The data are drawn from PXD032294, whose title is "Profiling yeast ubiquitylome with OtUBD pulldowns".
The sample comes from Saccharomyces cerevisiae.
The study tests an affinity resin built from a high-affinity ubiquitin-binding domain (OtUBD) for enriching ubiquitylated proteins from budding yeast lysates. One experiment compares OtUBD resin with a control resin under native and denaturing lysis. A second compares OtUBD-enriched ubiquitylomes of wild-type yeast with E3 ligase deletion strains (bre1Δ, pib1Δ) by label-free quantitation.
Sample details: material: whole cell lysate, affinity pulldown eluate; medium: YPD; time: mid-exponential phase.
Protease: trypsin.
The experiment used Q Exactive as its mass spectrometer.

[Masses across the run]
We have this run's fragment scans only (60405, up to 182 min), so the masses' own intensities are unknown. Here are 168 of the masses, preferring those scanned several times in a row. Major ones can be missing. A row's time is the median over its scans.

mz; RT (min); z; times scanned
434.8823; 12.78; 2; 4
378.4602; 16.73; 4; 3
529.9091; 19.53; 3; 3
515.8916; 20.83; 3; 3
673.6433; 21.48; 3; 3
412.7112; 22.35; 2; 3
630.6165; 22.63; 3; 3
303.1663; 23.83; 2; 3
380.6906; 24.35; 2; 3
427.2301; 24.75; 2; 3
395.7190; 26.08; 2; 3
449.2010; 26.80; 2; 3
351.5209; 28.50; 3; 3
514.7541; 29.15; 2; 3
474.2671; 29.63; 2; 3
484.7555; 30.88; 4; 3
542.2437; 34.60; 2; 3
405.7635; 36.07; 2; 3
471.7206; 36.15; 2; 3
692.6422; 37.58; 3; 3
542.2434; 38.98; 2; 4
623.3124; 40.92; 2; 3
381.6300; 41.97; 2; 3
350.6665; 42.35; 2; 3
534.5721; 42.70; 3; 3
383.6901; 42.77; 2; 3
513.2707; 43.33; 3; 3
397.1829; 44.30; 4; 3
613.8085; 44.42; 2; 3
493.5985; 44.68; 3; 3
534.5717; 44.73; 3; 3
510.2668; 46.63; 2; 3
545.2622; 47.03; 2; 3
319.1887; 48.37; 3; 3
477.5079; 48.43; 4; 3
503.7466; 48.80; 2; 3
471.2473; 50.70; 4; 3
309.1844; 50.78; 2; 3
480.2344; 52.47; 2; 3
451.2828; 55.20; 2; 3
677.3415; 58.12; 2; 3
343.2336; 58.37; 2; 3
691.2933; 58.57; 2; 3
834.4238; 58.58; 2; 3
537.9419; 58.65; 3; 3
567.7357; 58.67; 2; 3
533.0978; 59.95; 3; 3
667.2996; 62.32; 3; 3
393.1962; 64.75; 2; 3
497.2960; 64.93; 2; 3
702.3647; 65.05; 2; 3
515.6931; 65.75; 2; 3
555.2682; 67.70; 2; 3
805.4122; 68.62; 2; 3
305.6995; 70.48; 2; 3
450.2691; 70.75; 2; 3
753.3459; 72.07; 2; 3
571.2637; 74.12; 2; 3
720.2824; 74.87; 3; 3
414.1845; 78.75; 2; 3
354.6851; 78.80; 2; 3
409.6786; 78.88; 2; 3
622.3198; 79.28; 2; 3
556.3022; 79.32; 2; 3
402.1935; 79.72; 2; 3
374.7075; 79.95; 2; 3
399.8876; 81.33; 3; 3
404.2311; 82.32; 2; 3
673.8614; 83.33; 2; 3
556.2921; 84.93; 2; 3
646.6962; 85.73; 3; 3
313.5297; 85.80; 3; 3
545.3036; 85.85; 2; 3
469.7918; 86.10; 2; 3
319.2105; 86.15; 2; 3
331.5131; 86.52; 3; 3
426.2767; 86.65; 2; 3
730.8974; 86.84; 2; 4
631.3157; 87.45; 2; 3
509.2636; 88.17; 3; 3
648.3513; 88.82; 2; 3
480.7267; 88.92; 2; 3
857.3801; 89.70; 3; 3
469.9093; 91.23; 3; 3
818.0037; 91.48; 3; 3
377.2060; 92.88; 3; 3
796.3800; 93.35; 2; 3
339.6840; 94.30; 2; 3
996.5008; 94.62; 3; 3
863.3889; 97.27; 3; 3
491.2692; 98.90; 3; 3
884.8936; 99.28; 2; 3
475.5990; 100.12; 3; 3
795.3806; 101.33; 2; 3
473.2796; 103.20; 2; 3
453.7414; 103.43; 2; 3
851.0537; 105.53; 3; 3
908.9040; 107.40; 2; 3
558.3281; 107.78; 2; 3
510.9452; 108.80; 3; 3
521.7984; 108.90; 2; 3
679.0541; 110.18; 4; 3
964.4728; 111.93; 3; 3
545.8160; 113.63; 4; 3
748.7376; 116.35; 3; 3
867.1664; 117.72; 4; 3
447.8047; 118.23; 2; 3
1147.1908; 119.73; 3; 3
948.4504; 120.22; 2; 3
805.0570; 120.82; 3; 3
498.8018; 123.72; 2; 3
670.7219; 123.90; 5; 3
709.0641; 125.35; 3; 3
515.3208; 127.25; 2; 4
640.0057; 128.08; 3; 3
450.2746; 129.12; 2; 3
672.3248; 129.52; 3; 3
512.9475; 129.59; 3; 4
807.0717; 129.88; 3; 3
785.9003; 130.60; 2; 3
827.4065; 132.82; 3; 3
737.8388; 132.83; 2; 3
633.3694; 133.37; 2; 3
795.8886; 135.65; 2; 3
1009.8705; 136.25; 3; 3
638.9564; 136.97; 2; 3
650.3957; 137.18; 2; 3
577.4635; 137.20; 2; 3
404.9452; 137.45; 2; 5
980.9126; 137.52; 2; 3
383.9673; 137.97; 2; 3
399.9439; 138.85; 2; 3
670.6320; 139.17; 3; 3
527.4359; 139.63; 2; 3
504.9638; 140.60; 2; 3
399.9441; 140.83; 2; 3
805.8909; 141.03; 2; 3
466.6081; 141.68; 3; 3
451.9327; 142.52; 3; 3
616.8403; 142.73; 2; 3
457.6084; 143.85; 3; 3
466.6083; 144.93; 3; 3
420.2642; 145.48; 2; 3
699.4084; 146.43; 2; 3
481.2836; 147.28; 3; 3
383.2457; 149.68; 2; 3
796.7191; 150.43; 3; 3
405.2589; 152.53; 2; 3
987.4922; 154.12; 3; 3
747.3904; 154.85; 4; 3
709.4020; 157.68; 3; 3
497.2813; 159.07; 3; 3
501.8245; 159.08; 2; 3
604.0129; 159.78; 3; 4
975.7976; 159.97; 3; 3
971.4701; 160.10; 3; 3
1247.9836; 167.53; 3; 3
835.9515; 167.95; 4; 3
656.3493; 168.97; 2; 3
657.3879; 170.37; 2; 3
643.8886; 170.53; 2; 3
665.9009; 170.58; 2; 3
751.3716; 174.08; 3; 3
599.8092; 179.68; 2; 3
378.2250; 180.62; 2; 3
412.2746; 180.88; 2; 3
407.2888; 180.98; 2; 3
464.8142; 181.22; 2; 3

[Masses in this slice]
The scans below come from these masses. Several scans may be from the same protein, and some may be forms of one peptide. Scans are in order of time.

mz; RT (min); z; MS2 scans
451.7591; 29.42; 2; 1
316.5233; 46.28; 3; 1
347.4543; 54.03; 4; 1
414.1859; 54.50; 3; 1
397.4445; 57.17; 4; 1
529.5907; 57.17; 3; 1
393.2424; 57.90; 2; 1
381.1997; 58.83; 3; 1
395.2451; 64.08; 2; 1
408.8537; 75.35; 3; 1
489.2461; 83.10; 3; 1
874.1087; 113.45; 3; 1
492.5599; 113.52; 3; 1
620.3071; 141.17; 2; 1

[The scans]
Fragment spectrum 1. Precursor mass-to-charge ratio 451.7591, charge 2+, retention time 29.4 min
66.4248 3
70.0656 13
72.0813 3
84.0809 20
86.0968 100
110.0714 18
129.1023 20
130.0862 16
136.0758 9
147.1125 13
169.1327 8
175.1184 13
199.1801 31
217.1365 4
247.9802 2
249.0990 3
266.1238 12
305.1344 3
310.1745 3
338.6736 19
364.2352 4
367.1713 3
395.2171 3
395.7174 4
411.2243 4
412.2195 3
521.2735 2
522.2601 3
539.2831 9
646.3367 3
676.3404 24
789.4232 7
Call: IIHQTYK
Match confidence: 0.99
Next best: nothing close
Labelled peaks: 84.0809 [K-NH3 immonium] | 86.0968 [L/I immonium] | 110.0714 [H immonium] | 129.1023 [y1-H2O] | 130.0862 [y1-NH3] | 136.0758 [Y immonium] | 147.1125 [y1] | 199.1801 [a2] | 266.1238 [internal HQ] | 310.1745 [y2] | 338.6736 [y5 2+] | 364.2352 [b3] | 367.1713 [internal HQT] | 395.2171 [y6 2+] | 411.2243 [y3] | 521.2735 [y4-H2O] | 522.2601 [y4-NH3] | 539.2831 [y4] | 676.3404 [y5] | 789.4232 [y6]

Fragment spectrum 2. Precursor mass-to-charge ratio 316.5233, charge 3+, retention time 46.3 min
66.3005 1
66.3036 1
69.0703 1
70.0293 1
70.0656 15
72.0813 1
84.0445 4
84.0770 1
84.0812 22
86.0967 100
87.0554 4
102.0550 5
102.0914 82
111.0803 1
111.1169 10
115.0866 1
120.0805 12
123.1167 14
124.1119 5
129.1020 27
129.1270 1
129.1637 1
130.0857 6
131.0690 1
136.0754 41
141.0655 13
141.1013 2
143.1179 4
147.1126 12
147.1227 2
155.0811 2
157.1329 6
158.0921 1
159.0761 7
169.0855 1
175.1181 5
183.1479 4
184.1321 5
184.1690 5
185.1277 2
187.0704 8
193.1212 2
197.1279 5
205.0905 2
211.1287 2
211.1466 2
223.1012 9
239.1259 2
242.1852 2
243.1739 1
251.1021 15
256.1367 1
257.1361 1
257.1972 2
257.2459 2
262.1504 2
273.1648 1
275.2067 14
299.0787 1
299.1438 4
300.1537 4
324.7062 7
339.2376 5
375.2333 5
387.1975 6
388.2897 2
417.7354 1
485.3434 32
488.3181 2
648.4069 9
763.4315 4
Call: LADYPIKK
Match confidence: 0.99
Next best: nothing close
Labelled peaks: 70.0656 [P immonium] | 84.0812 [K-NH3 immonium] | 86.0967 [L/I immonium] | 129.1020 [y1-H2O] | 130.0857 [y1-NH3] | 136.0754 [Y immonium] | 147.1126 [y1] | 157.1329 [a2] | 159.0761 [internal AD-CO] | 185.1277 [b2] | 187.0704 [internal AD] | 242.1852 [internal IK] | 243.1739 [y4 2+] | 257.1972 [y2-H2O] | 275.2067 [y2] | 300.1537 [b3] | 324.7062 [y5 2+] | 339.2376 [internal PIK] | 388.2897 [y3] | 417.7354 [y7 2+] | 485.3434 [y4] | 648.4069 [y5] | 763.4315 [y6]

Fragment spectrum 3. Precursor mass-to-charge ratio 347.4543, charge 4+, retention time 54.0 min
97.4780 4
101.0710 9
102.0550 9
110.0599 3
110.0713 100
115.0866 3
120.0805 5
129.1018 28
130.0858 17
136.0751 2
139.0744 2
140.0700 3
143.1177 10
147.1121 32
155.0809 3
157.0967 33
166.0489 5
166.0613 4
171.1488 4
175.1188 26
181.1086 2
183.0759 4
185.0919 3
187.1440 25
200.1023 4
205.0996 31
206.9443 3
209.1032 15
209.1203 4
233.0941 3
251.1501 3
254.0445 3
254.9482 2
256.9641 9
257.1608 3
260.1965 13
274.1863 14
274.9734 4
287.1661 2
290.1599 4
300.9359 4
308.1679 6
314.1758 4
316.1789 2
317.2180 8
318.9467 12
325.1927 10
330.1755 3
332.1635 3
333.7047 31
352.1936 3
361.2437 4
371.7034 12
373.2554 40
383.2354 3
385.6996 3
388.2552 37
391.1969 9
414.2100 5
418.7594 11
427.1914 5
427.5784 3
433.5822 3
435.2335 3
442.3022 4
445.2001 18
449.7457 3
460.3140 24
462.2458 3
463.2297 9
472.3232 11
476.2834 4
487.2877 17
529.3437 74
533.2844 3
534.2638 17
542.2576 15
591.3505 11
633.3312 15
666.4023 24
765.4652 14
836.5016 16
Call: AQTLHAVHGVVVR
Match confidence: 0.99
Next best: nothing close
Labelled peaks: 101.0710 [Q immonium] | 110.0713 [H immonium] | 129.1018 [internal GV-CO] | 157.0967 [internal GV] | 175.1188 [y1] | 181.1086 [internal HA-CO] | 183.0759 [b2-NH3] | 200.1023 [b2] | 209.1032 [internal HA] | 251.1501 [internal LH] | 257.1608 [y2-NH3] | 274.1863 [y2] | 308.1679 [internal HAV] | 325.1927 [y9 3+] | 333.7047 [y6 2+] | 352.1936 [b7-H2O 2+] | 373.2554 [y3] | 383.2354 [y7 2+] | 418.7594 [y8 2+] | 472.3232 [y4] | 487.2877 [y9 2+] | 529.3437 [y5] | 533.2844 [b5-H2O] | 534.2638 [b5-NH3] | 666.4023 [y6] | 765.4652 [y7] | 836.5016 [y8]

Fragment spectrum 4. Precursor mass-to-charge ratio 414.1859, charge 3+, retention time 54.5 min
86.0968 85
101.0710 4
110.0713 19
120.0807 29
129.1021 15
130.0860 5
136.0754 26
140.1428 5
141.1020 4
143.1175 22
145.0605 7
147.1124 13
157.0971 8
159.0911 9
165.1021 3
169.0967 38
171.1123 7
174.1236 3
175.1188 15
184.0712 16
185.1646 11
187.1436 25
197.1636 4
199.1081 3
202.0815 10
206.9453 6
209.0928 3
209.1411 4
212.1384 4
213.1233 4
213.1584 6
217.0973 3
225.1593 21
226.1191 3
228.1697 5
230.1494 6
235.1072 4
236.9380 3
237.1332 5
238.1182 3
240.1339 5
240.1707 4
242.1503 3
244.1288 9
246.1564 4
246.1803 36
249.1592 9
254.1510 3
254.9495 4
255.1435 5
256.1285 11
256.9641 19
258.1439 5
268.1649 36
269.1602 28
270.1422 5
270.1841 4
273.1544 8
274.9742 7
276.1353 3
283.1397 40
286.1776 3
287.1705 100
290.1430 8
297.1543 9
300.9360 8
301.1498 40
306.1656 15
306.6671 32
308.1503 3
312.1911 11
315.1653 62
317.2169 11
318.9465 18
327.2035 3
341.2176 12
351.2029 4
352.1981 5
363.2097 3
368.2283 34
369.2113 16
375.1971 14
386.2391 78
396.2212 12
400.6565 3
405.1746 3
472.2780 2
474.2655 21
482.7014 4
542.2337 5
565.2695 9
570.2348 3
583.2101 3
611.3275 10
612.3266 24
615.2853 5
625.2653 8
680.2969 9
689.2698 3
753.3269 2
Call: LYFQM(+15.99)HDDR
Match confidence: 0.98
Next best: nothing close
Labelled peaks: 86.0968 [L/I immonium] | 101.0710 [Q immonium] | 110.0713 [H immonium] | 120.0807 [F immonium] | 136.0754 [Y immonium] | 175.1188 [y1] | 249.1592 [a2] | 290.1430 [y2] | 400.6565 [y6-NH3 2+] | 405.1746 [y3] | 482.7014 [y7 2+] | 542.2337 [y4] | 689.2698 [y5] | 753.3269 [y6-CH4SO]

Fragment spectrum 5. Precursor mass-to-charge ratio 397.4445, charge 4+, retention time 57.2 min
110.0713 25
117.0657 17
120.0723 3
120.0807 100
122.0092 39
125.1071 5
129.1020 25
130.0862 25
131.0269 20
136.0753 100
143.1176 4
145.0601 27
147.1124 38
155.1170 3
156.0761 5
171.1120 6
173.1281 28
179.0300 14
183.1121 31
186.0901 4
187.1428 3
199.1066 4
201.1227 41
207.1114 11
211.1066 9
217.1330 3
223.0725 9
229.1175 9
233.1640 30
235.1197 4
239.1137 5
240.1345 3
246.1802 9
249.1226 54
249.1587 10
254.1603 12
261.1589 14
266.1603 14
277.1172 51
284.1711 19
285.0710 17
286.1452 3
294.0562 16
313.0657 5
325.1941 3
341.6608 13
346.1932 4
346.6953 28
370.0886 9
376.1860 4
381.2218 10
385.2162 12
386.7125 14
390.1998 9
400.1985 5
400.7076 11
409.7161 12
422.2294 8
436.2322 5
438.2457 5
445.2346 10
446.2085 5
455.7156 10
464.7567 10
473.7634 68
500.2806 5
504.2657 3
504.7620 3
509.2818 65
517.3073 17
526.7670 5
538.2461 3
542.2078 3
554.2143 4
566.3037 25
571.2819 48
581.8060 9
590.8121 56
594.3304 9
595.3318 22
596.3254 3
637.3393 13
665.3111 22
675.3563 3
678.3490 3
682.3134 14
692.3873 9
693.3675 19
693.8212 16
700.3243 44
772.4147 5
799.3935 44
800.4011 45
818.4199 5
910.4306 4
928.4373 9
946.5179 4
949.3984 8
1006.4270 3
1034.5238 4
Call: LSGC(+45.99)YAPRPSAGPHK
Match confidence: 0.99
Next best: nothing close
Labelled peaks: 110.0713 [H immonium] | 129.1020 [y1-H2O] | 130.0862 [y1-NH3] | 136.0753 [Y immonium] | 147.1124 [y1] | 173.1281 [a2] | 183.1121 [b2-H2O] | 201.1227 [b2] | 240.1345 [b3-H2O] | 266.1603 [y2-H2O] | 284.1711 [y2] | 294.0562 [internal SGC(+45.99)] | 370.0886 [internal GC(+45.99)Y] | 381.2218 [y3] | 438.2457 [y4] | 464.7567 [y9-H2O 2+] | 473.7634 [y9 2+] | 500.2806 [y10-H2O 2+] | 509.2818 [y5] | 566.3037 [internal PRPSAG] | 581.8060 [y11-H2O 2+] | 590.8121 [y11 2+] | 665.3111 [y12 2+] | 675.3563 [y7-H2O] | 693.3675 [y7] | 693.8212 [y13 2+] | 946.5179 [y9]

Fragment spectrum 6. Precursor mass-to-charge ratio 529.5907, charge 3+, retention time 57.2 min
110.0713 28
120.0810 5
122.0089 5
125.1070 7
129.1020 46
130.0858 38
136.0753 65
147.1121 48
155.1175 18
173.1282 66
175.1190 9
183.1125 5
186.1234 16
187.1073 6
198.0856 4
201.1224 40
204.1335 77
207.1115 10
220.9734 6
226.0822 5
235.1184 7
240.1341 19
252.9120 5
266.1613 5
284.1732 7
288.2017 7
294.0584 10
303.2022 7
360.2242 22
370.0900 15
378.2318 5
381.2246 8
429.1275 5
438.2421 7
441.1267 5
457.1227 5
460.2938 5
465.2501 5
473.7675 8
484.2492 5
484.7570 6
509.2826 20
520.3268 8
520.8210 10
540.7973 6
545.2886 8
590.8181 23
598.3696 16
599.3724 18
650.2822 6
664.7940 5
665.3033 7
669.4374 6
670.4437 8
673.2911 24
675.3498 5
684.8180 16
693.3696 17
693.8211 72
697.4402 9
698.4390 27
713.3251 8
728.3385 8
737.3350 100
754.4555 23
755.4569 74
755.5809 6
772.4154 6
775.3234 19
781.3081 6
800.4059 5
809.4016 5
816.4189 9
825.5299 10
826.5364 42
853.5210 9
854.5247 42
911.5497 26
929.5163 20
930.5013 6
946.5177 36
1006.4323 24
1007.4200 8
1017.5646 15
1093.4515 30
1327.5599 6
The same neutral mass as scan 5, in a different charge state and at about the same time. Recurring here: scan 5's y4, y5, y7, y9, y9 2+, y11 2+, y12 2+ and y13 2+.
Call: LSGC(+45.99)YAPRPSAGPHK
Match confidence: 0.99
Next best: nothing close
Labelled peaks: 110.0713 [H immonium] | 129.1020 [y1-H2O] | 130.0858 [y1-NH3] | 136.0753 [Y immonium] | 147.1121 [y1] | 173.1282 [a2] | 183.1125 [b2-H2O] | 201.1224 [b2] | 235.1184 [internal PH] | 240.1341 [b3-H2O] | 266.1613 [y2-H2O] | 284.1732 [y2] | 294.0584 [internal SGC(+45.99)] | 370.0900 [internal GC(+45.99)Y] | 381.2246 [y3] | 438.2421 [y4] | 441.1267 [internal GC(+45.99)YA] | 457.1227 [internal SGC(+45.99)Y] | 465.2501 [y9-NH3 2+] | 473.7675 [y9 2+] | 509.2826 [y5] | 590.8181 [y11 2+] | 665.3033 [y12 2+] | 675.3498 [y7-H2O] | 684.8180 [y13-H2O 2+] | 693.3696 [y7] | 693.8211 [y13 2+] | 728.3385 [y14-H2O 2+] | 737.3350 [y14 2+] | 946.5177 [y9] | 1017.5646 [y10]

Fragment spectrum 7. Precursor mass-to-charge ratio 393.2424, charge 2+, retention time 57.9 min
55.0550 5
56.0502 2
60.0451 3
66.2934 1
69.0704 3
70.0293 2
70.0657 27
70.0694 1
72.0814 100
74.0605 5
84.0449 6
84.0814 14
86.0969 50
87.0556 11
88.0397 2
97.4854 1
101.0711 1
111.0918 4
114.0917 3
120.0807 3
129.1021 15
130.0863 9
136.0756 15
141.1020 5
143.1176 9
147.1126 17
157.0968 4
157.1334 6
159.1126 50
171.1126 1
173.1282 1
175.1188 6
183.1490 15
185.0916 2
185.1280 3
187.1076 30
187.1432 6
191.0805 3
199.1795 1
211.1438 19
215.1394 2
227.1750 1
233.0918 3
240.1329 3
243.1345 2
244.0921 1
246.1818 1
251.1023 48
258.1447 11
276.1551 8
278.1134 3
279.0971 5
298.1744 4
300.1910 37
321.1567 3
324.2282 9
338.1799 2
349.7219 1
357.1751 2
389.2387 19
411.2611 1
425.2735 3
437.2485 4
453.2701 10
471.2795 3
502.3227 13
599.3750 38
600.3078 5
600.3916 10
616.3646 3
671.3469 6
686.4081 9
Call: VSPLLEK
Match confidence: 0.99
Next best: nothing close
Labelled peaks: 60.0451 [S immonium] | 70.0657 [P immonium] | 72.0814 [V immonium] | 84.0449 [E-H2O immonium] | 84.0814 [K-NH3 immonium] | 86.0969 [L/I immonium] | 129.1021 [y1-H2O] | 130.0863 [y1-NH3] | 147.1126 [y1] | 157.0968 [internal SP-CO] | 159.1126 [a2] | 183.1490 [internal PL-CO] | 185.0916 [internal SP] | 187.1076 [b2] | 199.1795 [internal LL-CO] | 211.1438 [internal PL] | 215.1394 [internal LE-CO] | 227.1750 [internal LL] | 243.1345 [internal LE] | 258.1447 [y2-H2O] | 276.1551 [y2] | 298.1744 [internal SPL] | 300.1910 [y5 2+] | 324.2282 [internal PLL] | 389.2387 [y3] | 411.2611 [internal SPLL] | 453.2701 [internal PLLE] | 502.3227 [y4] | 599.3750 [y5] | 686.4081 [y6]

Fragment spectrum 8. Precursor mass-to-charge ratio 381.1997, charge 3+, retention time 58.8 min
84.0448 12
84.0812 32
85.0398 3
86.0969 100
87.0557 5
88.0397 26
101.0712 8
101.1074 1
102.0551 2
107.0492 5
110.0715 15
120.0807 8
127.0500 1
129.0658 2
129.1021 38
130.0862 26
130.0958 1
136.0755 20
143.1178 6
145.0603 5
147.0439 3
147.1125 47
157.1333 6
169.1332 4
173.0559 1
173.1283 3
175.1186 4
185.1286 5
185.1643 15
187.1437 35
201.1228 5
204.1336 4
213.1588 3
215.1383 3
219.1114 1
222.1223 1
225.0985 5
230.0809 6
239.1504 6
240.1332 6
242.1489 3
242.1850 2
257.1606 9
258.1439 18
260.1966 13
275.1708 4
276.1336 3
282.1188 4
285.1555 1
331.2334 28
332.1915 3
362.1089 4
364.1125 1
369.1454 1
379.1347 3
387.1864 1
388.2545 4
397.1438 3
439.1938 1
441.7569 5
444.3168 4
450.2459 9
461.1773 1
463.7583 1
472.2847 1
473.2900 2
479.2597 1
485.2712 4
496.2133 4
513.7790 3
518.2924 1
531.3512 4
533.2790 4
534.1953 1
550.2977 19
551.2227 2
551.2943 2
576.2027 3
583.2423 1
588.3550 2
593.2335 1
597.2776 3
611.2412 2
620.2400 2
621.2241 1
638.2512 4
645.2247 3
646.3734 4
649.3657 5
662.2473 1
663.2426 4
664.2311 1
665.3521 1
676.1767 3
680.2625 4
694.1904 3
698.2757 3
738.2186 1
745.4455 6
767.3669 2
Call: DGSHVDSLALK
Match confidence: 0.99
Next best: nothing close
Labelled peaks: 84.0812 [K-NH3 immonium] | 86.0969 [L/I immonium] | 88.0397 [a1] | 101.1074 [K immonium] | 110.0715 [H immonium] | 129.1021 [y1-H2O] | 130.0862 [y1-NH3] | 145.0603 [a2] | 147.1125 [y1] | 157.1333 [internal LA-CO] | 173.0559 [b2] | 173.1283 [internal SL-CO] | 185.1286 [internal LA] | 201.1228 [internal SL] | 225.0985 [internal SH] | 242.1850 [y2-H2O] | 260.1966 [y2] | 282.1188 [internal GSH] | 331.2334 [y3] | 379.1347 [b4-H2O] | 387.1864 [internal DSLA] | 397.1438 [b4] | 439.1938 [internal SHVD] | 441.7569 [y8 2+] | 444.3168 [y4] | 485.2712 [y9 2+] | 496.2133 [b5] | 513.7790 [y10 2+] | 531.3512 [y5] | 583.2423 [a6] | 593.2335 [b6-H2O] | 611.2412 [b6] | 646.3734 [y6] | 680.2625 [b7-H2O] | 698.2757 [b7] | 745.4455 [y7]

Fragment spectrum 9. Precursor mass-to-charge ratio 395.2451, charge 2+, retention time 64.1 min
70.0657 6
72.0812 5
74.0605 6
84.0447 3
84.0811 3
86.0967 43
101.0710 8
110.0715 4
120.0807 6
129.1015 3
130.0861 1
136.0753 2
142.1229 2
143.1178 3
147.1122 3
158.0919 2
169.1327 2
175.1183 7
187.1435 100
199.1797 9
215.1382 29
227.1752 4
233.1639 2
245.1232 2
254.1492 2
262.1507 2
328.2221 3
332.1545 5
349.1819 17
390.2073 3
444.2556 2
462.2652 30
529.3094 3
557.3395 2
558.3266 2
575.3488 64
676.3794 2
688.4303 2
Call: TLLISSR
Match confidence: 0.99
Next best: nothing close
Labelled peaks: 74.0605 [a1] | 86.0967 [L/I immonium] | 158.0919 [y1-NH3] | 175.1183 [y1] | 187.1435 [a2] | 199.1797 [internal LL-CO] | 215.1382 [b2] | 227.1752 [internal LL] | 245.1232 [y2-NH3] | 262.1507 [y2] | 328.2221 [b3] | 332.1545 [y3-NH3] | 349.1819 [y3] | 444.2556 [y4-H2O] | 462.2652 [y4] | 557.3395 [y5-H2O] | 558.3266 [y5-NH3] | 575.3488 [y5] | 688.4303 [y6]

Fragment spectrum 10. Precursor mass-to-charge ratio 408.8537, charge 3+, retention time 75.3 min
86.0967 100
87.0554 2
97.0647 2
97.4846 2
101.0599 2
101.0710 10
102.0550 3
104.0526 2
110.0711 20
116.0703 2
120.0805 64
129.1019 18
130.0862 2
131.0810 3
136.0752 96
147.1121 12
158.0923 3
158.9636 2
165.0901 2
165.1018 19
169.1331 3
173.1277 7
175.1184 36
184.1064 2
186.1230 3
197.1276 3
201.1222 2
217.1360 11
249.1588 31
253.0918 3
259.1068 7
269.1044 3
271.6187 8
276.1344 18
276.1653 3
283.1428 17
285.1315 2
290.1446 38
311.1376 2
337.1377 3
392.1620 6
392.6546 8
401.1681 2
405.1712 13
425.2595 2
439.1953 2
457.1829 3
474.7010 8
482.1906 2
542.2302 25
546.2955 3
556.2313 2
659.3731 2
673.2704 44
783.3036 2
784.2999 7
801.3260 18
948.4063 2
Relative to scan 4, the neutral mass is about 16.00 Da lighter. Recurring here: scan 4's y1, y2, y3 and y4. Shifted by that mass, divided by the ion's charge: scan 4's y5 to 673.2704, y7 2+ to 474.7010.
Call: LYFQMHDDR
Match confidence: 0.99
Next best: nothing close
Labelled peaks: 86.0967 [L/I immonium] | 101.0710 [Q immonium] | 104.0526 [M immonium] | 110.0711 [H immonium] | 120.0805 [F immonium] | 136.0752 [Y immonium] | 158.0923 [y1-NH3] | 175.1184 [y1] | 249.1588 [a2] | 253.0918 [internal HD] | 269.1044 [internal MH] | 271.6187 [y4 2+] | 276.1344 [internal FQ] | 283.1428 [internal YF-CO] | 290.1446 [y2] | 311.1376 [internal YF] | 337.1377 [y5 2+] | 392.1620 [y6-H2O 2+] | 392.6546 [y6-NH3 2+] | 401.1681 [y6 2+] | 405.1712 [y3] | 439.1953 [internal YFQ] | 474.7010 [y7 2+] | 542.2302 [y4] | 556.2313 [y8 2+] | 673.2704 [y5] | 784.2999 [y6-NH3] | 801.3260 [y6]

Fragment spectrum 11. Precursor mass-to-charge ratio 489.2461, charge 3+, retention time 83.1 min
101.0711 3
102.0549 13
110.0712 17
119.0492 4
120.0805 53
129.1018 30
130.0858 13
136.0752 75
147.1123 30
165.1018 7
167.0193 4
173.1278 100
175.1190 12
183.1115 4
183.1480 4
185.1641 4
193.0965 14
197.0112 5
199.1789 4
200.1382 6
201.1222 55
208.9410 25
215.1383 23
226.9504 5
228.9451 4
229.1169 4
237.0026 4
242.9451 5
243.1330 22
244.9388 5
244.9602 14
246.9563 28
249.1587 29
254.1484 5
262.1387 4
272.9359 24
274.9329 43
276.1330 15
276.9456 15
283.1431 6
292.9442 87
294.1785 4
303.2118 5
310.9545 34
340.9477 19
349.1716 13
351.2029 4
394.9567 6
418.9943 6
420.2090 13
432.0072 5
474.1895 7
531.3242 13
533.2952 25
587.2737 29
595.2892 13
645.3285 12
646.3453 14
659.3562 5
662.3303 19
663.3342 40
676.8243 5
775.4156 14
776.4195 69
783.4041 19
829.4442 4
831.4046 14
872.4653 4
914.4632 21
Against scan 10, the neutral mass is about 241.18 Da heavier. Shifted by that mass, divided by the ion's charge: scan 10's y2 to 531.3242 (y4 here), y3 to 646.3453 (y5 here), y4 to 783.4041 (y6 here), y5 to 914.4632 (y7 here), y7 2+ to 595.2892 (y9 2+ here).
Call: LYFQMHDDRLK
Match confidence: 0.99
Next best: nothing close
Labelled peaks: 101.0711 [Q immonium] | 110.0712 [H immonium] | 120.0805 [F immonium] | 129.1018 [y1-H2O] | 130.0858 [y1-NH3] | 136.0752 [Y immonium] | 147.1123 [y1] | 200.1382 [y3-NH3 2+] | 249.1587 [a2] | 531.3242 [y4] | 595.2892 [y9 2+] | 646.3453 [y5] | 676.8243 [y10 2+] | 783.4041 [y6] | 914.4632 [y7]

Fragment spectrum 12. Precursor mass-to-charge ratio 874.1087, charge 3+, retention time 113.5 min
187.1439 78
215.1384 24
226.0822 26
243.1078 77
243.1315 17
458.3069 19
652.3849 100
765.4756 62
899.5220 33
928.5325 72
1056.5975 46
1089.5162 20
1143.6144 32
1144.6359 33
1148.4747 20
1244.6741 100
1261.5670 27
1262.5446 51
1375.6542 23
Call: NQTSKEEESDLITSQYLGHGIIR selected as M+2
Match confidence: 0.90
Next best: nothing close
Labelled peaks: 187.1439 [internal IT-CO] | 215.1384 [internal IT] | 226.0822 [b2-NH3] | 243.1078 [b2] | 458.3069 [y4] | 652.3849 [y6] | 765.4756 [y7] | 928.5325 [y8] | 1056.5975 [y9] | 1143.6144 [y10] | 1148.4747 [b10] | 1244.6741 [y11] | 1261.5670 [b11]

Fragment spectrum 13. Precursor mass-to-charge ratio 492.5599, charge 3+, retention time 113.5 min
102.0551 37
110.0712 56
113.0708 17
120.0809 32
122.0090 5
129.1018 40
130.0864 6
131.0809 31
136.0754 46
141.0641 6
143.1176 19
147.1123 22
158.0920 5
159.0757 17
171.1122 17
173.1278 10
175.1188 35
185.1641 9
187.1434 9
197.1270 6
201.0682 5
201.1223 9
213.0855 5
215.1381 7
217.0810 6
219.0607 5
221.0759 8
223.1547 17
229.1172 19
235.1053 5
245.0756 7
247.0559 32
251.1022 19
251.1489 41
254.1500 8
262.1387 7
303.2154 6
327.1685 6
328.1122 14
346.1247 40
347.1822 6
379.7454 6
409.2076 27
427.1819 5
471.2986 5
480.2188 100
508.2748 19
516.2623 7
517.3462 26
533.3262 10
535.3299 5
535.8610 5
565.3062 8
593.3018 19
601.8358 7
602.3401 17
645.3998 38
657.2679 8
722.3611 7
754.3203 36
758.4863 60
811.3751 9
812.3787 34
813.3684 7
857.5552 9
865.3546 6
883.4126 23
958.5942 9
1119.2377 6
Call: HLNDIEPC(+45.99)VFDK
Match confidence: 0.99
Next best: nothing close
Labelled peaks: 102.0551 [E immonium] | 110.0712 [H immonium] | 120.0809 [F immonium] | 129.1018 [y1-H2O] | 130.0864 [y1-NH3] | 147.1123 [y1] | 223.1547 [a2] | 251.1489 [b2] | 262.1387 [y2] | 346.1247 [internal PC(+45.99)V] | 347.1822 [b3-H2O] | 409.2076 [y3] | 480.2188 [b4] | 508.2748 [y4] | 565.3062 [a5] | 593.3018 [b5] | 657.2679 [y5] | 754.3203 [y6] | 865.3546 [y7-H2O]
Probable co-eluting peptide: GTLDETVLQTLKR (3+, m/z 491.95): 159.0757 [b2] | 175.1188 [y1] | 303.2154 [y2] | 517.3462 [y4] | 645.3998 [y5] | 758.4863 [y6] | 857.5552 [y7] | 958.5942 [y8]

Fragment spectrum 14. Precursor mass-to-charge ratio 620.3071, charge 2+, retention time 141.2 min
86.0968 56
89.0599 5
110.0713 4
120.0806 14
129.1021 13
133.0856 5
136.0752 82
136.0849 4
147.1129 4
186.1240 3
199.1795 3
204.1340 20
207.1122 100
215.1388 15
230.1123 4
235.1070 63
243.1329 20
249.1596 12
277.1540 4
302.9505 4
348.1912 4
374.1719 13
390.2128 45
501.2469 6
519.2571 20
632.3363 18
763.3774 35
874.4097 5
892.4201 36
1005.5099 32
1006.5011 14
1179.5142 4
Call: AYLEMLEWGK
Match confidence: 0.99
Next best: nothing close
Labelled peaks: 86.0968 [L/I immonium] | 129.1021 [y1-H2O] | 136.0752 [Y immonium] | 147.1129 [y1] | 186.1240 [y2-H2O] | 204.1340 [y2] | 207.1122 [a2] | 215.1388 [internal LE-CO] | 235.1070 [b2] | 243.1329 [internal LE] | 249.1596 [internal YL-CO] | 277.1540 [internal YL] | 348.1912 [b3] | 374.1719 [internal LEM] | 390.2128 [y3] | 501.2469 [y4-H2O] | 519.2571 [y4] | 632.3363 [y5] | 763.3774 [y6] | 874.4097 [y7-H2O] | 892.4201 [y7] | 1005.5099 [y8]

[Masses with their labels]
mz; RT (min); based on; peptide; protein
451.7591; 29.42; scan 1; IIHQTYK; SUR1 (or a close relative)
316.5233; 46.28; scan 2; LADYPIKK; RKM4
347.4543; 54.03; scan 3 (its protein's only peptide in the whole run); AQTLHAVHGVVVR; YDR090C (rests on one peptide)
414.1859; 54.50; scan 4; LYFQM(+15.99)HDDR; NAT1
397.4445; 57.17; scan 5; LSGC(+45.99)YAPRPSAGPHK; RPS4B
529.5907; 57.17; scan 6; LSGC(+45.99)YAPRPSAGPHK; RPS4B
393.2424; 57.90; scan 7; VSPLLEK; NAT1
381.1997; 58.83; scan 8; DGSHVDSLALK; NAT1
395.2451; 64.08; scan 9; TLLISSR; BRX1
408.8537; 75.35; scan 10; LYFQMHDDR; NAT1
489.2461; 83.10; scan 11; LYFQMHDDRLK; NAT1
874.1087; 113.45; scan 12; NQTSKEEESDLITSQYLGHGIIR selected as M+2; ETP1
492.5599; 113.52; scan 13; HLNDIEPC(+45.99)VFDK; NAT1
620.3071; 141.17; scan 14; AYLEMLEWGK; NAT1

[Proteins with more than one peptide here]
- Scans 4, 7, 8, 10, 11, 13 and 14: 6 peptides of N-terminal acetyltransferase A complex subunit NAT1 (NAT1, P12945). These scans cover residues 50-60, 229-240, 359-365, 587-596 and 614-624 of its 854 residues.